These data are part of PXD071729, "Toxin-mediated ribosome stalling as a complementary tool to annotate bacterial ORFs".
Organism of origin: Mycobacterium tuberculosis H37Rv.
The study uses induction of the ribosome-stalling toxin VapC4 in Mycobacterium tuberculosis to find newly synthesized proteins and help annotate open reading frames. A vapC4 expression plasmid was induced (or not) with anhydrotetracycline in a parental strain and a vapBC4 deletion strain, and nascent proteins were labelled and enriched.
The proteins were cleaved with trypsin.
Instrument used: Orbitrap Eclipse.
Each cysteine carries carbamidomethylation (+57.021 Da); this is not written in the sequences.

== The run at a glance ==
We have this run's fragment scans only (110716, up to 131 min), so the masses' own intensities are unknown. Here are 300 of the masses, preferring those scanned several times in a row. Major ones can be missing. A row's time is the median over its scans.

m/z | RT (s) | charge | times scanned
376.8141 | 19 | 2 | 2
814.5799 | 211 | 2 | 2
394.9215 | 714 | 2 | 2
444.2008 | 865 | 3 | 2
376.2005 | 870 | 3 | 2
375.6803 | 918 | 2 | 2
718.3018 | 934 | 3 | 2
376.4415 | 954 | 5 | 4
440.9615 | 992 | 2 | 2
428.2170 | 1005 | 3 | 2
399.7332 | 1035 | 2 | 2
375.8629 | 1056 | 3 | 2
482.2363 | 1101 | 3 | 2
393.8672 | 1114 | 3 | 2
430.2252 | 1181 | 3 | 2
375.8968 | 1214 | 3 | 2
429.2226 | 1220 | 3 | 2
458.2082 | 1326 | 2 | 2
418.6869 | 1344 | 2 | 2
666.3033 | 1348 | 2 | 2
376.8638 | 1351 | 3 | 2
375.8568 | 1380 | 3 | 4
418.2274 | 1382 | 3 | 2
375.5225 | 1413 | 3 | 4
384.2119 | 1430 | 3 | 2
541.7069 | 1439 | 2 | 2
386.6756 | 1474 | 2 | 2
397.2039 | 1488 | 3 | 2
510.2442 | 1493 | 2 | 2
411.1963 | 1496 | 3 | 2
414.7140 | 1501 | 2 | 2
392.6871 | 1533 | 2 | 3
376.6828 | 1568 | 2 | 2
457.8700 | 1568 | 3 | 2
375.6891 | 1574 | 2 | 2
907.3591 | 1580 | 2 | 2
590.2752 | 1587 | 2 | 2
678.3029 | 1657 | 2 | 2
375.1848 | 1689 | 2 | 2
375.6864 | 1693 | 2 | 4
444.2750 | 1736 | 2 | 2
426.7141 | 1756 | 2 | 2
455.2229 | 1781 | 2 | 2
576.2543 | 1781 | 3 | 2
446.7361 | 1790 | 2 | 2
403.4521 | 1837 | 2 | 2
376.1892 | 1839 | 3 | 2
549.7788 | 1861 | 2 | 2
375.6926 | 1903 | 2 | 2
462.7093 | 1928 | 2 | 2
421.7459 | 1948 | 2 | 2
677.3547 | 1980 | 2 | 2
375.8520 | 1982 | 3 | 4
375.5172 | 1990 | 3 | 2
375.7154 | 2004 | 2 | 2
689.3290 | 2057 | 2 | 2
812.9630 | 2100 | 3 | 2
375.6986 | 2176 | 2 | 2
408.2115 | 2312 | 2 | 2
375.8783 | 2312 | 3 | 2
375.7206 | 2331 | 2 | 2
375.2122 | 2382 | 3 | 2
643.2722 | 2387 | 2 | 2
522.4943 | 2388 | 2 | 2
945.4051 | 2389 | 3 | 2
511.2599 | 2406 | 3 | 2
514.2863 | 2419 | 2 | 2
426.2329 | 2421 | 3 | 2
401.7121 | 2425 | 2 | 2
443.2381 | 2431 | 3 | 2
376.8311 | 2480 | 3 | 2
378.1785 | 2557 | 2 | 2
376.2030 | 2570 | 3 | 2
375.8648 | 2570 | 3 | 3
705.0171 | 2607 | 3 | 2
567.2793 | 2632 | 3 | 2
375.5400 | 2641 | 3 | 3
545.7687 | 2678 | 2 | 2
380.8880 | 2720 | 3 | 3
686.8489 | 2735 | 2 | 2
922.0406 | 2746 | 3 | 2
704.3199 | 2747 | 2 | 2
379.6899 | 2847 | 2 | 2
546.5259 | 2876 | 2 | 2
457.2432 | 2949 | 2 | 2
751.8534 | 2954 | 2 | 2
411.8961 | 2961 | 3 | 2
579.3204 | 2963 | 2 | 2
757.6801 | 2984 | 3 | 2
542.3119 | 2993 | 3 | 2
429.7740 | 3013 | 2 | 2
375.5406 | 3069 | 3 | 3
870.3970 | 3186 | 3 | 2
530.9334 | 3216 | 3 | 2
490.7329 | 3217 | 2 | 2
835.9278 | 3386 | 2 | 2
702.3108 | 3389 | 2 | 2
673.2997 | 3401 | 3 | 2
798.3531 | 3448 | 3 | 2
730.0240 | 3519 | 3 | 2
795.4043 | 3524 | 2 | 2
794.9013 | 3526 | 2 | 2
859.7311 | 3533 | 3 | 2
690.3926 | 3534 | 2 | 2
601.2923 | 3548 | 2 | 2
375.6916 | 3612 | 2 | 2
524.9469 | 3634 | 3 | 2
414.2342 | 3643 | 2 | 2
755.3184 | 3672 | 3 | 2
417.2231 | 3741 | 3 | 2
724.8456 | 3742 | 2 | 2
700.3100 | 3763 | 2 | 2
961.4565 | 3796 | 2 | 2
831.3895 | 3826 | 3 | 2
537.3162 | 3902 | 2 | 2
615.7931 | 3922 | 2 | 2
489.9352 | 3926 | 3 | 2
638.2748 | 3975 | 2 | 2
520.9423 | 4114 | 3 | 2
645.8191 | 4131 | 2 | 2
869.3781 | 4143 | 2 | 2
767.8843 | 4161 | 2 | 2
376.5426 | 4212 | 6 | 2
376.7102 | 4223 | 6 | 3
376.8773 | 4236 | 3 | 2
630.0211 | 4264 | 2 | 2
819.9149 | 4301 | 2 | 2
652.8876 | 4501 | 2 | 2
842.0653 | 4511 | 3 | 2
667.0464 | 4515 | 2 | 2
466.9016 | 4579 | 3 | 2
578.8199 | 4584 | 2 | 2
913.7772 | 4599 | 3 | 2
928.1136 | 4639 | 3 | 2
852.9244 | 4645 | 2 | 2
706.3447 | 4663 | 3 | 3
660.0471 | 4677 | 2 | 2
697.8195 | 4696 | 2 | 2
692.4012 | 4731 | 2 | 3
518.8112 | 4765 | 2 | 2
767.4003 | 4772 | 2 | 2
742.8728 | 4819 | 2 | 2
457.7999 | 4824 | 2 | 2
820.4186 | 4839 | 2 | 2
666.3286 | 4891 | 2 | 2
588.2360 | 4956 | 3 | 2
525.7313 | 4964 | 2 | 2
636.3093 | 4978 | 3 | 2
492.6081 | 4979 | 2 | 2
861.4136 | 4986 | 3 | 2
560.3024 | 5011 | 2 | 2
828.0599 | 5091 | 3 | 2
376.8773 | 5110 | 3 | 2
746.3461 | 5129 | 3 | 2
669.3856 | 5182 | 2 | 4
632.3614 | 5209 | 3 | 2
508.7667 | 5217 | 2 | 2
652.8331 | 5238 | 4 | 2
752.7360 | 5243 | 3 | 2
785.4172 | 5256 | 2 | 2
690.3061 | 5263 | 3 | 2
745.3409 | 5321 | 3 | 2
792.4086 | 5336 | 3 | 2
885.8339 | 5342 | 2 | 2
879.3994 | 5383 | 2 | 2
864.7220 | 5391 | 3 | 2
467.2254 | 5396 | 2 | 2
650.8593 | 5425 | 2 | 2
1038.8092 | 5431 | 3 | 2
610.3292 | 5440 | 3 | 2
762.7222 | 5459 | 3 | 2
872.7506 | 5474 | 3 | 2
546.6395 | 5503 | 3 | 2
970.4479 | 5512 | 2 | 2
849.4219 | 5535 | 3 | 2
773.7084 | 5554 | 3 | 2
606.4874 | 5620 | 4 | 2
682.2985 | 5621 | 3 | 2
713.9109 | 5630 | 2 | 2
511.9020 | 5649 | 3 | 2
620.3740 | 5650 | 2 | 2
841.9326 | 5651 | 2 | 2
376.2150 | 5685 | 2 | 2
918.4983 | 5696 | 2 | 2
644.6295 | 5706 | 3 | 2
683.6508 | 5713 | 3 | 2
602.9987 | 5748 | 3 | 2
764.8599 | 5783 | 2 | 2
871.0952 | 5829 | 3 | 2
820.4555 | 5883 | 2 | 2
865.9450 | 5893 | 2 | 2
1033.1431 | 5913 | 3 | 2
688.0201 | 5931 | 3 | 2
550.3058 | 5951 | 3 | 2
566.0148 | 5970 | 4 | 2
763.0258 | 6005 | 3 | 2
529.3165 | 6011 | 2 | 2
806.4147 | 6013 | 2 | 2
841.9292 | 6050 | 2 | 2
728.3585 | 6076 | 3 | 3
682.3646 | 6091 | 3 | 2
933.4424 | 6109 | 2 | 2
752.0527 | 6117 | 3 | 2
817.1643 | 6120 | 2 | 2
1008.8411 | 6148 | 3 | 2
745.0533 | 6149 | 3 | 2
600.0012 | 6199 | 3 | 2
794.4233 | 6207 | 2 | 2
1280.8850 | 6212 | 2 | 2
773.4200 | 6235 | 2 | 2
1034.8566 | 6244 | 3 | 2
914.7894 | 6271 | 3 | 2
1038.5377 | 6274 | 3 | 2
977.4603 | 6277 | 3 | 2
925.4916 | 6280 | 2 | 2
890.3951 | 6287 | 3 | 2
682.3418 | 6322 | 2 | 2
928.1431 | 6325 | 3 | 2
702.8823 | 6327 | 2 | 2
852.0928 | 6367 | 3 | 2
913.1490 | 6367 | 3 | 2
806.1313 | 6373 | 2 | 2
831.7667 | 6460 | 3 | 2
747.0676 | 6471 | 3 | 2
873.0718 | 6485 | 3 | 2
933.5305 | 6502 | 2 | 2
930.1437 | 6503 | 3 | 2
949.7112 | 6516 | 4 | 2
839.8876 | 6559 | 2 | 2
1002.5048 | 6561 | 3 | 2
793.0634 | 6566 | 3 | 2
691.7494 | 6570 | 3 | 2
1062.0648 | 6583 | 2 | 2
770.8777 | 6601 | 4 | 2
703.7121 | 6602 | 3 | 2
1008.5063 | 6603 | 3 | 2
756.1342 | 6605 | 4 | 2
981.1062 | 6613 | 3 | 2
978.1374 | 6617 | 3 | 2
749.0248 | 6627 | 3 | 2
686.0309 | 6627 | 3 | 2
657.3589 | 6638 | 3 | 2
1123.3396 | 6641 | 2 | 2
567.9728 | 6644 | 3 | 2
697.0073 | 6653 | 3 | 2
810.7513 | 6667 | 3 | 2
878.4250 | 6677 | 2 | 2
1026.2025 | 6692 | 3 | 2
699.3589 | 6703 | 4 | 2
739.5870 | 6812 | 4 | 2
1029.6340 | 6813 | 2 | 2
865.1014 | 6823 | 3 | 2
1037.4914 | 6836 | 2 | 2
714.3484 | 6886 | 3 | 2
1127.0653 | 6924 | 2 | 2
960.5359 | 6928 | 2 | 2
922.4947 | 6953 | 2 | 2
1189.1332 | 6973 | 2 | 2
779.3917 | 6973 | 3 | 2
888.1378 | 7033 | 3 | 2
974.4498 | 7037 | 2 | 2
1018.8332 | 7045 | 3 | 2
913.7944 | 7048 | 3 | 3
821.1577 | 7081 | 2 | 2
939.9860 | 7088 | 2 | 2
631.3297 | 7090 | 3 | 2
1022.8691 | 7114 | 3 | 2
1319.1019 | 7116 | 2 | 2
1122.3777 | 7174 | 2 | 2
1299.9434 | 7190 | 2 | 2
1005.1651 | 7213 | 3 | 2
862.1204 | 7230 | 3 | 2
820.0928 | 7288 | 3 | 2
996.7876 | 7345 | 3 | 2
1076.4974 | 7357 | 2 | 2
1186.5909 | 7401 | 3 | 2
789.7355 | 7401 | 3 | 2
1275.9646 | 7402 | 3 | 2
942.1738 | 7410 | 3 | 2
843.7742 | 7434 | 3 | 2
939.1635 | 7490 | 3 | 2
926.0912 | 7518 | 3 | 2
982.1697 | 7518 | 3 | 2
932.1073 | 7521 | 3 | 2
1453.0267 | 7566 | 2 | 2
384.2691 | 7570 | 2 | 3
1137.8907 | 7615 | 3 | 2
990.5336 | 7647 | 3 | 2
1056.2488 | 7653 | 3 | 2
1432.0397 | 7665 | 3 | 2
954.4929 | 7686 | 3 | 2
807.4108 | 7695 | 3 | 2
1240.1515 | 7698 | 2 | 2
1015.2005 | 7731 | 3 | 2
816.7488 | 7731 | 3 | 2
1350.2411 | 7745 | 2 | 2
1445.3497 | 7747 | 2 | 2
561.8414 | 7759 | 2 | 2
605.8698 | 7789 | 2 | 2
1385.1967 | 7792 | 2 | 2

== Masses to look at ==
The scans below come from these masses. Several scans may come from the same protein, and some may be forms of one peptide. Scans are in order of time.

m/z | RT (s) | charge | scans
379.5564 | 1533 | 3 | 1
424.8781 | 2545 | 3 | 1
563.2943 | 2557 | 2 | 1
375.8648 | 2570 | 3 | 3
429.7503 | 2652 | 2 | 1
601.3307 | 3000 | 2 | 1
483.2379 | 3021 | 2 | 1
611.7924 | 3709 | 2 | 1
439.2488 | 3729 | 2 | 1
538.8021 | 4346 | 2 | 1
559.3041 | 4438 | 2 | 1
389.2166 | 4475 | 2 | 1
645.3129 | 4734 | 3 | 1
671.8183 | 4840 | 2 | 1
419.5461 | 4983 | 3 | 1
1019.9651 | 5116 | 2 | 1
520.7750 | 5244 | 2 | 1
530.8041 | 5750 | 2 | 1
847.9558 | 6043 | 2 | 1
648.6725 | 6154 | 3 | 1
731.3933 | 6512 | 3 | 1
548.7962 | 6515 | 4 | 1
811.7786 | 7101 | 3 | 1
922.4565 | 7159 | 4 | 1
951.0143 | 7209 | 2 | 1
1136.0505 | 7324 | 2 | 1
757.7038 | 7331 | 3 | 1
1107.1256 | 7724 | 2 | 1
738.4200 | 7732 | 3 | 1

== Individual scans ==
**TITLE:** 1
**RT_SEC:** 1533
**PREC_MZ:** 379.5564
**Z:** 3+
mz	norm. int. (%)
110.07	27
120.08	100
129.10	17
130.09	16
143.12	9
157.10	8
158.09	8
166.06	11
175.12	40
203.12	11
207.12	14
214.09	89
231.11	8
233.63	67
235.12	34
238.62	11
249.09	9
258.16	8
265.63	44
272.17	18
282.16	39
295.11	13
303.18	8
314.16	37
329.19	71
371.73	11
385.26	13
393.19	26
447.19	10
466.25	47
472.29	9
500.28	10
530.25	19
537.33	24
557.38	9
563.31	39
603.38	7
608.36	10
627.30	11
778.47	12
Leading candidate: TTGVGLAPHKR [fairly high]
From: Probable acyl-CoA dehydrogenase FadE24 (fadE24, P95187)
Fragment annotation:
imm H 110.07
y1-NH3 158.09
y1 175.12
y4 537.33
y5 608.36
y7 778.47

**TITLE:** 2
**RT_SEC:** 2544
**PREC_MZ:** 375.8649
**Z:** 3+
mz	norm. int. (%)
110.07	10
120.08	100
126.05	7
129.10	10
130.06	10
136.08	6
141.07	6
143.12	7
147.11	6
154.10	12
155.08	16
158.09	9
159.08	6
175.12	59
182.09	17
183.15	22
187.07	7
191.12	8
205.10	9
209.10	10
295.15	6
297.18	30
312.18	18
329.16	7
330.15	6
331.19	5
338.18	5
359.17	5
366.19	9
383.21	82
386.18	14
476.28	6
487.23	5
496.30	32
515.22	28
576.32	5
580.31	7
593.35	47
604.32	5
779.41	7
Leading candidate: QAFGEPIAHR [high]
From: Probable acyl-CoA dehydrogenase FadE24 (fadE24, P95187)
Fragment annotation:
imm H 110.07
imm F 120.08
y1-NH3 158.09
int. GE-CO 159.08
y1 175.12
b2-H2O 182.09
int. GE 187.07
int. FG 205.10
int. AH 209.10
y2-NH3 295.15
y5++ 297.18
y2 312.18
b3-H2O 329.16
b3-NH3 330.15
y3-NH3 366.19
y3 383.21
b4-H2O 386.18
y4 496.30
b5-H2O 515.22
y5-NH3 576.32
y5 593.35
y7 779.41

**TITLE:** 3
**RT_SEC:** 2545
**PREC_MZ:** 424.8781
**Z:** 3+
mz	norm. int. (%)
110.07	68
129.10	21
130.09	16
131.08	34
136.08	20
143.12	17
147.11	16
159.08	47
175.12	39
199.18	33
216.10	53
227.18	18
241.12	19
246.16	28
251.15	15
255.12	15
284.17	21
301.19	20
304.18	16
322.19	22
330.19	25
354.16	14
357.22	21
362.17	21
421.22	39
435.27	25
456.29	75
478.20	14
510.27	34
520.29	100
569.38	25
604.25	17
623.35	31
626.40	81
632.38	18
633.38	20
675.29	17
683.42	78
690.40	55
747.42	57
Leading candidate: HIAIVACM(ox)DAR [high]
From: Beta-carbonic anhydrase 1 (mtcA1, P9WPJ7)
Fragment annotation:
imm H 110.07
y1 175.12
y2 246.16
b2 251.15
b3-H2O 304.18
b3 322.19
b4 435.27
y5-CH4SO 604.25
y6-CH4SO 675.29
Probable second peptide in the scan: TGGLVM(ox)VR [z=2] - b2 159.08, b3 216.10, y3 421.22, y4 520.29, y5 633.38, y6 690.40, y7 747.42

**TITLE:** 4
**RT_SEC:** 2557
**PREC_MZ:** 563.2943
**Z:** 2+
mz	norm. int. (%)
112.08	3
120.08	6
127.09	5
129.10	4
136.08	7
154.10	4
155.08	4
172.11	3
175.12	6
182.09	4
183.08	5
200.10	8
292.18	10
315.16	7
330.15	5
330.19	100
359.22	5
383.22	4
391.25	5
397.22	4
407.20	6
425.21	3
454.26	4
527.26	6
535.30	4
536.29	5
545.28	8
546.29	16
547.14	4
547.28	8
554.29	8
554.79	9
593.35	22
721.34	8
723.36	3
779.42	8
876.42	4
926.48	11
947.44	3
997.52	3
The same neutral mass as scan 2, in a different charge state and at about the same time. The peaks in common include that scan's y1, y3, y5 and y7.
Leading candidate: QAFGEPIAHR [high]
From: Probable acyl-CoA dehydrogenase FadE24 (fadE24, P95187)
Fragment annotation:
imm F 120.08
a2 172.11
y1 175.12
b2-H2O 182.09
b2-NH3 183.08
b2 200.10
b3-NH3 330.15
y3 383.22
p-H2O++ 554.29
p-H2O++ 13C 554.79
y5 593.35
y7 779.42
y8 926.48
y9 997.52

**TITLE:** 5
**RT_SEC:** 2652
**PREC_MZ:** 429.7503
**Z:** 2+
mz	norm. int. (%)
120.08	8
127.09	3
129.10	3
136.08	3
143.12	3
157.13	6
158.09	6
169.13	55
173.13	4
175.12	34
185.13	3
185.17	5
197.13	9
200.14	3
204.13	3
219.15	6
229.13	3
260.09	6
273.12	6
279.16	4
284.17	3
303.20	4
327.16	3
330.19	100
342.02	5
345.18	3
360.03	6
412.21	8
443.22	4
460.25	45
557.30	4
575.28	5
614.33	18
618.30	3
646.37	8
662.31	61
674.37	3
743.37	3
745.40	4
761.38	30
Leading candidate: LAEEIVGK [fairly high]
From: Acyl-CoA dehydrogenase FadE29 (fadE29, P71858)
Fragment annotation:
y1-H2O 129.10
a2 157.13
b2 185.13
y2 204.13
y3 303.20
y6 674.37
y7 745.40

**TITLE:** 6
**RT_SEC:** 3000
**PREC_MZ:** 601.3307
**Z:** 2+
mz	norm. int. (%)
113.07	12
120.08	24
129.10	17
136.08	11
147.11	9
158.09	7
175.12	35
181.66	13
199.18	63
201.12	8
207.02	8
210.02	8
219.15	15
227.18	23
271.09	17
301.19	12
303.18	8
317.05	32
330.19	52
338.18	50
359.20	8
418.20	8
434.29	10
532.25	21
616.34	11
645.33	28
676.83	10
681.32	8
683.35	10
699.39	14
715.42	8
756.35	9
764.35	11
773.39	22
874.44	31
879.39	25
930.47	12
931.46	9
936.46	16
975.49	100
Leading candidate: LITTQLNNER [high]
From: Acyl-CoA dehydrogenase FadE29 (fadE29, P71858)
Fragment annotation:
y1-NH3 158.09
y1 175.12
a2 199.18
b2 227.18
y3 418.20
y4 532.25
y5 645.33
y6 773.39
y7 874.44
y8 975.49

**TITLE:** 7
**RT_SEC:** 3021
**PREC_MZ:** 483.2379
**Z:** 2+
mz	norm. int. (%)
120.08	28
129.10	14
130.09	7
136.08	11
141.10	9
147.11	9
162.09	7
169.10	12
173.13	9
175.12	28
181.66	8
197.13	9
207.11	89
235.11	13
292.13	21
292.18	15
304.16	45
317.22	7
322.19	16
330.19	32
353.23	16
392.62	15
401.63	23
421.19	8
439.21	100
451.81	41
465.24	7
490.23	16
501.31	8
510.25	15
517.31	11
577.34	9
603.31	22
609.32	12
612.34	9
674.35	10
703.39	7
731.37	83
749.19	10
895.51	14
Leading candidate: SFGAIADER [high]
From: Uncharacterized protein Rv2913c (Rv2913c, P9WJH9)
Fragment annotation:
imm F 120.08
y1 175.12
a2 207.11
b2 235.11
b3 292.13
y2 304.16
y4 490.23
y5 603.31
y6 674.35
y7 731.37

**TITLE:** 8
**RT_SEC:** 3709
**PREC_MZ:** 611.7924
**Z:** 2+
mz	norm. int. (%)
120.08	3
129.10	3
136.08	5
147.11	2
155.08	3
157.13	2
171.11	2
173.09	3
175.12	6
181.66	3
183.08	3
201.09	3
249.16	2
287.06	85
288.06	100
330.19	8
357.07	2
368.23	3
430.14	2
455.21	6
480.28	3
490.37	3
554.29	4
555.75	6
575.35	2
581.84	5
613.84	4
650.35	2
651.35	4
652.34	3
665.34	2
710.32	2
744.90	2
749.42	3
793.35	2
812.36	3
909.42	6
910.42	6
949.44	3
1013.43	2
Leading candidate: EALPCGDYGLK [fairly high]
From: ERCC4 domain-containing protein (Rv2529, P95024)
Fragment annotation:
y1-H2O 129.10
imm Y 136.08
y1 147.11
a2 173.09
b2-H2O 183.08
b2 201.09
y8++ 455.21
y4 480.28
y6 652.34
y7 812.36
y8 909.42
y8 13C 910.42

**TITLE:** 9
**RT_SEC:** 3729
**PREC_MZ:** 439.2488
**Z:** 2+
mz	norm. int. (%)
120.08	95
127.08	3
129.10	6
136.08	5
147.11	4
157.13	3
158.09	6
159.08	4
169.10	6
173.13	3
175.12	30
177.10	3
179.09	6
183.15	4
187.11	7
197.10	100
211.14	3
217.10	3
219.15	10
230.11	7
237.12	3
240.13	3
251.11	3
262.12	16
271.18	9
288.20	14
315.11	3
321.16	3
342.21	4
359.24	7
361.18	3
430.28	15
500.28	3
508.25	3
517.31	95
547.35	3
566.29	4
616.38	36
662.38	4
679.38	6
Leading candidate: GGFVSAALR [high]
From: Uncharacterized protein Rv0502 (Rv0502, P9WKT1)
Fragment annotation:
imm F 120.08
y1-NH3 158.09
int. SA 159.08
int. VS-H2O 169.10
y1 175.12
int. VS 187.11
int. SAA 230.11
b3 262.12
y2-NH3 271.18
y2 288.20
y3-NH3 342.21
y3 359.24
b4 361.18
y4 430.28
y5-NH3 500.28
y5 517.31
y6 616.38

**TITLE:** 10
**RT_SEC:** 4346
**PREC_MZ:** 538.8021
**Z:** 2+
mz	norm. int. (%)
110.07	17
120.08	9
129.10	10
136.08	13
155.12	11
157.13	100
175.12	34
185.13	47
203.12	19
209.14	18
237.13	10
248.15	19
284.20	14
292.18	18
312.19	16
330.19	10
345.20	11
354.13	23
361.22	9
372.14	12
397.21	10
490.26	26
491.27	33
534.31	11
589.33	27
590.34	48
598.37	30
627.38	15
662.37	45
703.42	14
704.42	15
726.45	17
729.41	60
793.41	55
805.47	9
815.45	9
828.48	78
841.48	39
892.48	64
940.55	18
Leading candidate: AIVMQM(ox)LVR [high]
From: Acetoacetate decarboxylase (Rv3519, O53564)
Fragment annotation:
a2 157.13
y1 175.12
b2 185.13
b3 284.20
y6++ 397.21
y4 534.31
y5-CH4SO 598.37
y5 662.37
y6-CH4SO 729.41
y6 793.41
y7-CH4SO 828.48
y7 892.48
Probable second peptide in the scan: HVDVPELLR [z=2] - b2 237.13, y5 627.38, y6 726.45, y7 841.48, y8 940.55

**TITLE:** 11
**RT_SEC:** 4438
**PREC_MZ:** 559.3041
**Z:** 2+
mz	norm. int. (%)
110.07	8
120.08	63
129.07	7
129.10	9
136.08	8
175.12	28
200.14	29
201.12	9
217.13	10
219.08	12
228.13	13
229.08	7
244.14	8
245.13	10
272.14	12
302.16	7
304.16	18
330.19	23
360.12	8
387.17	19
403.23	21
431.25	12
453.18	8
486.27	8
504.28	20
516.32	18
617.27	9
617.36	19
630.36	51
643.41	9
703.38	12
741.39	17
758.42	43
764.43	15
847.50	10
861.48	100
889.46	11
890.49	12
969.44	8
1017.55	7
Leading candidate: AGQPFLSIER [high]
From: Uncharacterized protein Rv2913c (Rv2913c, P9WJH9)
Fragment annotation:
imm F 120.08
b2 129.07
y1 175.12
int. LS 201.12
int. PF-CO 217.13
int. PF 245.13
y2 304.16
y7++ 431.25
y4-H2O 486.27
y4 504.28
y5 617.36
y6 764.43
y7 861.48

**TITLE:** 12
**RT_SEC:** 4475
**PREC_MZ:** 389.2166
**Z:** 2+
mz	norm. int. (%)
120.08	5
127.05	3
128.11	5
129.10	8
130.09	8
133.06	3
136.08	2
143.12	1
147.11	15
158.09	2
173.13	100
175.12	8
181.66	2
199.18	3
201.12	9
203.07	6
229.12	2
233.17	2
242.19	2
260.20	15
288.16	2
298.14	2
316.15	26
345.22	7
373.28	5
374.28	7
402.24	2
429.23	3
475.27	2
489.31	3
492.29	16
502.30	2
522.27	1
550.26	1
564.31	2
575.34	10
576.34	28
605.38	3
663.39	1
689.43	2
Leading candidate: GDIFGLR [fairly high]
From: Probable cytochrome c oxidase subunit 3 (ctaE, P9WP67)
Fragment annotation:
imm F 120.08
y1-NH3 158.09
y1 175.12
y3 345.22
y4-NH3 475.27
y4 492.29
y5 605.38

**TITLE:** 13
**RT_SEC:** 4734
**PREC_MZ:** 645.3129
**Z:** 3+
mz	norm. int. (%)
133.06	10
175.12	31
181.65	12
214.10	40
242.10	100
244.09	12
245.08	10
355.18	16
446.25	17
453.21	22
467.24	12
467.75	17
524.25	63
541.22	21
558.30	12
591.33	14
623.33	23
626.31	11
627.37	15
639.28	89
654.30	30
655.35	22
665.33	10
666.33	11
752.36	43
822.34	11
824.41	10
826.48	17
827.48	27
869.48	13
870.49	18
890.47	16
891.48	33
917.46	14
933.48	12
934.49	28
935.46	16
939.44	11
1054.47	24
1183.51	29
Leading candidate: YHEYGTAIMVNPPGTQR [fairly high]
From: Acetoacetate decarboxylase (Rv3519, O53564)
Fragment annotation:
y1 175.12
y5 558.30
y6 655.35
y7-NH3 752.36
b7 822.34
Probable second peptide in the scan: SGVCHIVADDELDAYDR [z=3] - y3 453.21, y4 524.25, b5 541.22, y5 639.28, b6 654.30, b8 824.41, b9 939.44, b10 1054.47, b11 1183.51

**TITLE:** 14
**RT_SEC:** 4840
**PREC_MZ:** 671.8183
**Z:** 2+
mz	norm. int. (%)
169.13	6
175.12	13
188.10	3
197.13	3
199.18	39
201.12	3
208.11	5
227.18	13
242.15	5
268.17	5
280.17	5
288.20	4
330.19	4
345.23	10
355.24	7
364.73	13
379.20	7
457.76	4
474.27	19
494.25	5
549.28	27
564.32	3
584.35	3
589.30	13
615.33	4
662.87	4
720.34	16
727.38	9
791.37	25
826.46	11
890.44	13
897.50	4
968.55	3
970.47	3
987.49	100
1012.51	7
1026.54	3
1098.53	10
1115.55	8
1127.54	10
Leading candidate: NTDGEVYFELR [fairly high]
From: Uncharacterized protein Rv2901c (Rv2901c, P9WL27)
Fragment annotation:
y1 175.12
a2 188.10
y2 288.20
y4 564.32
y5 727.38
y8 1012.51
y9 1127.54
Probable second peptide in the scan: LIQPVAMDEGLR [z=2] - b2 227.18, y3 345.23, b3 355.24, y4 474.27, y5 589.30, y6 720.34, y7 791.37, y8 890.44, y9 987.49, y10 1115.55

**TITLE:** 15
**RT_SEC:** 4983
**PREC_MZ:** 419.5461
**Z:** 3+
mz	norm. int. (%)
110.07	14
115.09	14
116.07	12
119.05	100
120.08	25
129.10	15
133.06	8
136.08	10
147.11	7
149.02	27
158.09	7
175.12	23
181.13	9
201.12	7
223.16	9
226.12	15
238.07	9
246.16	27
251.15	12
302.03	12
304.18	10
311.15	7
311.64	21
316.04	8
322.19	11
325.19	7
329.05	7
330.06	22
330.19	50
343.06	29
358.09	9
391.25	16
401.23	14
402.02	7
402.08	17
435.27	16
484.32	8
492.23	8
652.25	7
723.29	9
Compared with scan 3, this peptide measures about 16.00 Da lighter. The peaks in common include scan 3's b2, b3, b4, y1 and y2.
Leading candidate: HIAIVACMDAR [high]
From: Beta-carbonic anhydrase 1 (mtcA1, P9WPJ7)
Fragment annotation:
imm H 110.07
y1-NH3 158.09
y1 175.12
a2 223.16
y2 246.16
b2 251.15
b3-H2O 304.18
b3 322.19
b4 435.27
y4 492.23
y5 652.25
y6 723.29

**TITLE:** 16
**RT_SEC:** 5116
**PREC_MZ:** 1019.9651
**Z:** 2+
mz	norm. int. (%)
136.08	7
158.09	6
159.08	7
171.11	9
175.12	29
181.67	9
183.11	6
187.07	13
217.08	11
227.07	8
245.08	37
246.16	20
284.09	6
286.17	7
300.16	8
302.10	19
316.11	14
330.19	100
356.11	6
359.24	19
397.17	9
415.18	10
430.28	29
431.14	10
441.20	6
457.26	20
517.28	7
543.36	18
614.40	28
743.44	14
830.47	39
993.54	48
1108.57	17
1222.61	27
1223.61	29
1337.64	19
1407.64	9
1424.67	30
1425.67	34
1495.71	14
Leading candidate: LGEDEASDNDYSEALALAR [high]
From: Probable acyl-CoA dehydrogenase FadE24 (fadE24, P95187)
Fragment annotation:
imm Y 136.08
y1-NH3 158.09
int. AS 159.08
b2 171.11
y1 175.12
int. GE 187.07
int. SE 217.08
int. ED-H2O 227.07
int. ED 245.08
y2 246.16
int. GED-H2O 284.09
b3 300.16
int. GED 302.10
int. DEA 316.11
y3 359.24
b4-H2O 397.17
b4 415.18
y4 430.28
int. GEDE 431.14
y5 543.36
y6 614.40
y7 743.44
y8 830.47
y9 993.54
y10 1108.57
y11 1222.61
y11 13C 1223.61
y12 1337.64
y13-NH3 1407.64
y13 1424.67
y13 13C 1425.67
y14 1495.71

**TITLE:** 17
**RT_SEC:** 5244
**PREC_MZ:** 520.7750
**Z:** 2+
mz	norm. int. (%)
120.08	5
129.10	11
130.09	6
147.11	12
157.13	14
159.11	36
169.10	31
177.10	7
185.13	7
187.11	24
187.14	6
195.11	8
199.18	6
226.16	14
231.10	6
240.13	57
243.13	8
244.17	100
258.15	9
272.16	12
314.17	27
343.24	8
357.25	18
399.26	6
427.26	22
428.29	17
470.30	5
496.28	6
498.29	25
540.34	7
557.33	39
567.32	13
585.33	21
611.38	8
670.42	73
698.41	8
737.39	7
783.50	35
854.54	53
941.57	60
Leading candidate: GFVFDVATGK [low]
From: Beta-carbonic anhydrase 1 (mtcA1, P9WPJ7), if the peptide is right
Fragment annotation:
imm F 120.08
y1-H2O 129.10
y1-NH3 130.09
y1 147.11
a2 177.10
y2-NH3 187.11
y7 737.39
Probable second peptide in the scan: VSALLEALPK [z=2] - y2 244.17, b3 258.15, y3 357.25, y4 428.29, y5 557.33, y6 670.42, y7 783.50, y8 854.54, y9 941.57

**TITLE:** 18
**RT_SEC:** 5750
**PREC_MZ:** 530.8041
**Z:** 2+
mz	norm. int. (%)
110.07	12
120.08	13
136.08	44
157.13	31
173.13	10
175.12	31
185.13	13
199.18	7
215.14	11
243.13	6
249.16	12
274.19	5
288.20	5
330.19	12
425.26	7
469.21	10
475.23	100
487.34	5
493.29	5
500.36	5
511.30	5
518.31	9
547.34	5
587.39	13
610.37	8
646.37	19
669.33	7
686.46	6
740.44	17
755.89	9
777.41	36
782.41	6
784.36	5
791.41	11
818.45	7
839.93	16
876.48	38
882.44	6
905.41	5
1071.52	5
Against scan 10, this peptide measures about 16.00 Da lighter. The peaks in common include that scan's b2 and y1. Shifted by that mass: that scan's y4 to 518.31, y5 to 646.37, y6 to 777.41, y7 to 876.48.
Leading candidate: AIVMQMLVR [high]
From: Acetoacetate decarboxylase (Rv3519, O53564)
Fragment annotation:
a2 157.13
y1 175.12
b2 185.13
y2 274.19
y4 518.31
y5 646.37
y6 777.41
y7 876.48
Probable second peptide in the scan: RGPVTVYGVDKFPR [z=3] - b5 511.30, y4 547.34, b6 610.37, y7 818.45

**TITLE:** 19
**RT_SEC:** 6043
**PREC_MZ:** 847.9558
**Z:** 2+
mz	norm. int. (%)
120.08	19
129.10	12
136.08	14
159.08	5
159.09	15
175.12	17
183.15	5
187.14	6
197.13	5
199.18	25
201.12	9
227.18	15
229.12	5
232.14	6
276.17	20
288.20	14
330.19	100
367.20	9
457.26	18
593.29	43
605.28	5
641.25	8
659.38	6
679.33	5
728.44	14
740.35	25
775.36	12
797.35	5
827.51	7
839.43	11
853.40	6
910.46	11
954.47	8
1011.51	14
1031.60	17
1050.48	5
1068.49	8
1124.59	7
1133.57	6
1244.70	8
Leading candidate: LLASGELTAVFPEGYK [high]
From: Uncharacterized protein Rv0502 (Rv0502, P9WKT1)
Fragment annotation:
imm F 120.08
y1-H2O 129.10
imm Y 136.08
a2 199.18
b2 227.18
y3 367.20
y5 593.29
y6 740.35
y7 839.43
y8 910.46
y9 1011.51
y10 1124.59
Probable second peptide in the scan: TGESHEVLTNVEGGVGFVTLNRPK [z=3] - b2 159.08, b6 641.25, y6 728.44, y7 827.51, b8 853.40, y9 1031.60, b10 1068.49, y12 1244.70

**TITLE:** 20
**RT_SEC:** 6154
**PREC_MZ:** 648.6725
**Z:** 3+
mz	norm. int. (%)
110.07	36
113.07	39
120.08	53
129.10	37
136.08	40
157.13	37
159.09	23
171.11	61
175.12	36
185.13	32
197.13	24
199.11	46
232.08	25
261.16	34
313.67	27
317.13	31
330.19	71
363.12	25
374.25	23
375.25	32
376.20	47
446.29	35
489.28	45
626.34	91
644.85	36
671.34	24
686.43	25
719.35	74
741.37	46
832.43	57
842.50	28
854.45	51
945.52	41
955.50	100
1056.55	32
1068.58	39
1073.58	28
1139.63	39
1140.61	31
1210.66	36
Leading candidate: GMQIGLDGVQLLGGHGYTK [low]; or GMQLGLDGVQLLGGHGYTK [low]
From: Probable acyl-CoA dehydrogenase FadE24 (fadE24, P95187)
Fragment annotation (top candidate):
imm H 110.07
y1-H2O 129.10
imm Y 136.08
b3 317.13
y7 719.35
y8 832.43
y9 945.52
y10-NH3 1056.55
y10 1073.58
Probable second peptide in the scan: TPTACAMAALTLDHLSGGR [z=3] - y1 175.12, b2 199.11, y4 376.20, y5 489.28, y6 626.34, y7 741.37, y8 854.45, y9 955.50, y11 1139.63, y12 1210.66

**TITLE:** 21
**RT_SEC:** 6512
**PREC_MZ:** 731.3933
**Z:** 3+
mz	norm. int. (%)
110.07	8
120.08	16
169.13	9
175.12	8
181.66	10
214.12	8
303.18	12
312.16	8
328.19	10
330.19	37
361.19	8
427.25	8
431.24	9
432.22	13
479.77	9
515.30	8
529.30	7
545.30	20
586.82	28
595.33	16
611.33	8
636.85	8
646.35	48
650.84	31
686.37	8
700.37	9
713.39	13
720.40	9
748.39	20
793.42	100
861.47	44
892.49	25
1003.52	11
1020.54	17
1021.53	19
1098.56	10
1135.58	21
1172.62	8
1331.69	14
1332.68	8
Leading candidate: AAAFIHHLPVDQVFTLEAGR [high]
From: Acetoacetate decarboxylase (Rv3519, O53564)
Fragment annotation:
imm H 110.07
imm F 120.08
y1 175.12
b3 214.12
y3 303.18
int. PVD 312.16
b4 361.19
b8++ 431.24
y4 432.22
b9++ 479.77
b10++ 529.30
y5 545.30
b11++ 586.82
b6 611.33
y6 646.35
b12++ 650.84
b13++ 700.37
b7 748.39
y7 793.42
b8 861.47
y8 892.49
y9-NH3 1003.52
y9 1020.54
y10 1135.58
b11 1172.62
y12 1331.69

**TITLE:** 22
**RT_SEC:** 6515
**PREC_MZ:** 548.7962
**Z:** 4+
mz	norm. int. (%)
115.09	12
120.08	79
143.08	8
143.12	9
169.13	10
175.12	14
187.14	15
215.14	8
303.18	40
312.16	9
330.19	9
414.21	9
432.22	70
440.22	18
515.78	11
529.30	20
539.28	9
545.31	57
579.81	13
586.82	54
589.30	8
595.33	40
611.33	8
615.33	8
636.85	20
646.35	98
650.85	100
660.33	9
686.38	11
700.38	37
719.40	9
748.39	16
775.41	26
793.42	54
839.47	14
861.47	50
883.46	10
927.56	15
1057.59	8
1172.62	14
The same neutral mass as scan 21, in a different charge state and at about the same time. Recurring here: scan 21's b12++, b13++, y1, y3, y4, y5, y6 and y7.
Leading candidate: AAAFIHHLPVDQVFTLEAGR [high]
From: Acetoacetate decarboxylase (Rv3519, O53564)
Fragment annotation:
a2 115.09
imm F 120.08
b2 143.08
y1 175.12
int. TL-CO 187.14
int. TL 215.14
y3 303.18
int. PVD 312.16
y4-H2O 414.21
y4 432.22
int. PVDQ 440.22
b10++ 529.30
y5 545.31
b11++ 586.82
b6 611.33
y6 646.35
b12++ 650.85
b13++ 700.38
b7 748.39
y7-H2O 775.41
y7 793.42
b8 861.47
b10 1057.59
b11 1172.62

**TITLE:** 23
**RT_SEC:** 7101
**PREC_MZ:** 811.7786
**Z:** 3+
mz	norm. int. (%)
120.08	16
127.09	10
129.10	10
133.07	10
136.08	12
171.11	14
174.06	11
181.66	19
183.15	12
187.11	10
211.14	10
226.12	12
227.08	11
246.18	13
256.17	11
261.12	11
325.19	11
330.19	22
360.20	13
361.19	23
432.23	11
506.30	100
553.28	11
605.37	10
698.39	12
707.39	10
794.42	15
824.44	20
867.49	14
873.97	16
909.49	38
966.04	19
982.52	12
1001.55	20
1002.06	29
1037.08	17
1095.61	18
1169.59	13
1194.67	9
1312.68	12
Leading candidate: LGW(kyn)AALAVGTSHAVLDYVVPYVK [fairly high]
From: Probable acyl-CoA dehydrogenase FadE24 (fadE24, P95187)
Fragment annotation:
y1-H2O 129.10
imm Y 136.08
b2 171.11
y2 246.18
int. AAL 256.17
int. PY 261.12
b3 361.19
b4 432.23
y4 506.30
y5 605.37
y15++ 824.44
y7 867.49
y16++ 873.97
y17++ 909.49
y18++ 966.04
y8 982.52
y19++ 1001.55
y20++ 1037.08
y9 1095.61
y10 1194.67

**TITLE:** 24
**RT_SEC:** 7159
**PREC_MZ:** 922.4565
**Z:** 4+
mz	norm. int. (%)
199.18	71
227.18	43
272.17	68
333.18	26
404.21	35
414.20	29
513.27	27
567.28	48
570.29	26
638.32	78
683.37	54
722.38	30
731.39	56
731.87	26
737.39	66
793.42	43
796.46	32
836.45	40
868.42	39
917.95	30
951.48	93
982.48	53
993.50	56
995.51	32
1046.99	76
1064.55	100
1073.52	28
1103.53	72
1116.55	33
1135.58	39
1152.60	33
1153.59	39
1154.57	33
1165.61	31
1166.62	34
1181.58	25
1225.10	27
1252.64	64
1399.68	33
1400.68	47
Leading candidate: LIIETVDEFAEEVLRPAAHDADDAATYPSDLTAK [low]
From: Probable acyl-CoA dehydrogenase FadE24 (fadE24, P95187), if the peptide is right
Fragment annotation:
a2 199.18
b2 227.18
y7 731.39
p-H2O++++ 917.95
y9 995.51
y30+++ 1073.52
b20-NH3++ 1116.55
Probable second peptide in the scan: LDGQVGIIGNGAGLVM(ox)STLDVVAYAGEK [z=3] - y3 333.18, y4 404.21, b4 414.20, y5 567.28, b6 570.29, y6 638.32, b7 683.37, y7 737.39, b8 796.46, y8 836.45, y9 951.48, b13 1152.60, y11 1165.61, y12 1252.64, y13 1399.68

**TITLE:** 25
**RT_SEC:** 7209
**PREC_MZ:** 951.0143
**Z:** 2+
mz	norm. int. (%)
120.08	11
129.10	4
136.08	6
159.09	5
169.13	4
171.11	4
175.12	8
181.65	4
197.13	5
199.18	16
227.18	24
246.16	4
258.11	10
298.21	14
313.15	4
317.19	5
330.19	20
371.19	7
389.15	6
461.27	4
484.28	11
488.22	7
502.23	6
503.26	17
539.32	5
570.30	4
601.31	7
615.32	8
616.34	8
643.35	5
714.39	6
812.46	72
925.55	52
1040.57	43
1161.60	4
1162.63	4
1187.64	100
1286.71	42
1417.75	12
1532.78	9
Leading candidate: LLAADMVFDLPVIGEAAR [high]
From: Uncharacterized protein Rv0502 (Rv0502, P9WKT1)
Fragment annotation:
imm F 120.08
int. PV-CO 169.13
int. IG 171.11
y1 175.12
int. PV 197.13
a2 199.18
b2 227.18
y2 246.16
int. AAD 258.11
b3 298.21
y3 317.19
int. LAAD 371.19
int. AADM 389.15
b5 484.28
y5 503.26
b6 615.32
y6 616.34
b7 714.39
y8 812.46
y9 925.55
y10 1040.57
y11 1187.64
y12 1286.71
y13 1417.75
y14 1532.78

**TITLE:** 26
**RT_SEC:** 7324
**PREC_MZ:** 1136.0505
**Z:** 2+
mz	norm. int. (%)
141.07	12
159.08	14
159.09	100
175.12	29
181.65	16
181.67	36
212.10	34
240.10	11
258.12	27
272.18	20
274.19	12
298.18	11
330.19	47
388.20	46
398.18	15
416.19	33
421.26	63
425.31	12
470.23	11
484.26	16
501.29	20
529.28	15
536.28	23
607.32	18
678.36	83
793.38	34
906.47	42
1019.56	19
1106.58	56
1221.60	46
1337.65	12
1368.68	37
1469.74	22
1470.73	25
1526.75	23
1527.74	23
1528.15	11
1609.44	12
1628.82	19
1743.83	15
Leading candidate: GTAWLDTGTFDSLLDAADFVR [high]
From: Glucose-1-phosphate thymidylyltransferase (rmlA, P9WH13)
Fragment annotation:
b2-H2O 141.07
b2 159.08
imm W 159.09
y1 175.12
b3-H2O 212.10
int. AW 258.12
y2 274.19
a4 388.20
b4 416.19
y3 421.26
a5 501.29
b5 529.28
y4 536.28
y5 607.32
y6 678.36
y7 793.38
y8 906.47
y9 1019.56
y10 1106.58
y11 1221.60
y12 1368.68
y13 1469.74
y13 13C 1470.73
y14 1526.75
y14 13C 1527.74

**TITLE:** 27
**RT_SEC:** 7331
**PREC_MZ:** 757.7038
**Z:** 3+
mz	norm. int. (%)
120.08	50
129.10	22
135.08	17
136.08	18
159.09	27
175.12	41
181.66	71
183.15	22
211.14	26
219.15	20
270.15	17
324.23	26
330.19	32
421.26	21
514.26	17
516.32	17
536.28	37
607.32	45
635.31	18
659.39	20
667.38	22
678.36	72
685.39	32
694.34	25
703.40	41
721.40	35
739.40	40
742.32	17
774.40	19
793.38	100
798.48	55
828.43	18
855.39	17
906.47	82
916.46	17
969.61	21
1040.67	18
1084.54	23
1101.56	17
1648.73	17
The same neutral mass as scan 26, in a different charge state and at about the same time. Recurring here: scan 26's y1, y3, y4, y5, y6, y7 and y8.
Leading candidate: GTAWLDTGTFDSLLDAADFVR [fairly high]
From: Glucose-1-phosphate thymidylyltransferase (rmlA, P9WH13)
Fragment annotation:
imm F 120.08
imm W 159.09
y1 175.12
y3 421.26
y4 536.28
y5 607.32
y6 678.36
y7 793.38
y8 906.47

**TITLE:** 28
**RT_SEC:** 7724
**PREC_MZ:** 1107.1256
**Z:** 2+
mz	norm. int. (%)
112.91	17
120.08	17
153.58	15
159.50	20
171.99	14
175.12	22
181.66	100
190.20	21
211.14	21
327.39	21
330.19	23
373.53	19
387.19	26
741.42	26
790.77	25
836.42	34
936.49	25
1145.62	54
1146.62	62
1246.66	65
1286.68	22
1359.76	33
Leading candidate: TGIDVALALLTPIVGQEFLDK [fairly high]
From: Probable acyl-CoA dehydrogenase FadE24 (fadE24, P95187)
Fragment annotation:
imm F 120.08
b4 387.19
b8 741.42
y7 836.42
y10 1145.62
y10 13C 1146.62
y11 1246.66
y12 1359.76

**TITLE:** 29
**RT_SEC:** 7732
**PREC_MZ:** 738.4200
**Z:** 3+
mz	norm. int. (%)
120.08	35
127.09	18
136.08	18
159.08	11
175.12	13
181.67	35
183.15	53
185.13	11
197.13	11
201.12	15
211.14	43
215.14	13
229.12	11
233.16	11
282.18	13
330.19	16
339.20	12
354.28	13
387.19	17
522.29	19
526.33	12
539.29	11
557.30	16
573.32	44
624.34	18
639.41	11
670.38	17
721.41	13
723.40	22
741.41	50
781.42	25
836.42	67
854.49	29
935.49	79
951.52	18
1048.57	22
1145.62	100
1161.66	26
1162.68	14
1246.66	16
Same neutral mass as scan 28, in a different charge state and at about the same time. Shared peaks include scan 28's b4, b8, y7, y10 and y11.
Leading candidate: TGIDVALALLTPIVGQEFLDK [high]
From: Probable acyl-CoA dehydrogenase FadE24 (fadE24, P95187)
Fragment annotation:
imm F 120.08
b2 159.08
int. PI-CO 183.15
int. AL 185.13
int. LT-H2O 197.13
int. ID-CO 201.12
int. PI 211.14
int. LT 215.14
int. ID 229.12
b4 387.19
y4 522.29
b6-H2O 539.29
b6 557.30
y10++ 573.32
b7 670.38
b8-H2O 723.40
b8 741.41
y7 836.42
b9 854.49
y8 935.49
y9 1048.57
y10 1145.62
y11 1246.66

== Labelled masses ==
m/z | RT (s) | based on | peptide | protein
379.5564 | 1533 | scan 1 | TTGVGLAPHKR | fadE24
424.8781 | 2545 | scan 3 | HIAIVACM(ox)DAR | mtcA1
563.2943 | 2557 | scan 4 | QAFGEPIAHR | fadE24
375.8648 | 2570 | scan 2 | QAFGEPIAHR | fadE24
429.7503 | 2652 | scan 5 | LAEEIVGK | fadE29
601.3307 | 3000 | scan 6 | LITTQLNNER | fadE29
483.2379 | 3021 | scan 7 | SFGAIADER | Rv2913c
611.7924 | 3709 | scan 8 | EALPCGDYGLK | ERCC4 domain-containing protein (P95024)
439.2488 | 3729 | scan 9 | GGFVSAALR | Rv0502
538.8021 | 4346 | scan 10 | AIVMQM(ox)LVR | Acetoacetate decarboxylase (O53564)
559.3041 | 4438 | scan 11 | AGQPFLSIER | Rv2913c
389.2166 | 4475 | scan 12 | GDIFGLR | ctaE
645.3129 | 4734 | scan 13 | YHEYGTAIMVNPPGTQR | Acetoacetate decarboxylase (O53564)
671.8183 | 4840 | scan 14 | NTDGEVYFELR | Rv2901c
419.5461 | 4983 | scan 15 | HIAIVACMDAR | mtcA1
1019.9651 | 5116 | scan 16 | LGEDEASDNDYSEALALAR | fadE24
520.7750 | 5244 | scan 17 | GFVFDVATGK (uncertain) | mtcA1, if the peptide is right
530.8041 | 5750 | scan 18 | AIVMQMLVR | Acetoacetate decarboxylase (O53564)
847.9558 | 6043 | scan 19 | LLASGELTAVFPEGYK | Rv0502
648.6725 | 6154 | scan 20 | GMQIGLDGVQLLGGHGYTK (I or L uncertain) | fadE24
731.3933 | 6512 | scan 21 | AAAFIHHLPVDQVFTLEAGR | Acetoacetate decarboxylase (O53564)
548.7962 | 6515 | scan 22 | AAAFIHHLPVDQVFTLEAGR | Acetoacetate decarboxylase (O53564)
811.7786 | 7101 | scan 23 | LGW(kyn)AALAVGTSHAVLDYVVPYVK | fadE24
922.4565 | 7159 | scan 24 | LIIETVDEFAEEVLRPAAHDADDAATYPSDLTAK (uncertain) | fadE24, if the peptide is right
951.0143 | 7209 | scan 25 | LLAADMVFDLPVIGEAAR | Rv0502
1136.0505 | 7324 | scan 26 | GTAWLDTGTFDSLLDAADFVR | rmlA
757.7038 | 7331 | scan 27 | GTAWLDTGTFDSLLDAADFVR | rmlA
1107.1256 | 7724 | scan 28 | TGIDVALALLTPIVGQEFLDK | fadE24
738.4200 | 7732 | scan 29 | TGIDVALALLTPIVGQEFLDK | fadE24

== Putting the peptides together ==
- Scans 1, 2, 4, 16, 20, 23, 28 and 29: 6 peptides of Probable acyl-CoA dehydrogenase FadE24 (fadE24, P95187). These scans cover residues 24-55, 325-366, 369-378 and 427-445 of its 468 residues. Scan 24 may belong here too.
- Scans 5 and 6: 2 peptides of Acyl-CoA dehydrogenase FadE29 (fadE29, P71858). These scans cover residues 233-242 and 328-335 of its 387 residues.
- Scans 7 and 11: 2 peptides of Uncharacterized protein Rv2913c (Rv2913c, P9WJH9). These scans cover residues 406-414 and 490-499 of its 611 residues.
- Scans 9, 19 and 25: 3 peptides of Uncharacterized protein Rv0502 (Rv0502, P9WKT1). These scans cover residues 177-194, 209-224 and 242-250 of its 358 residues.
- Scans 10, 13, 18, 21 and 22: 3 peptides of Acetoacetate decarboxylase (Rv3519, O53564). These scans cover residues 55-63, 72-88 and 97-116 of its 236 residues.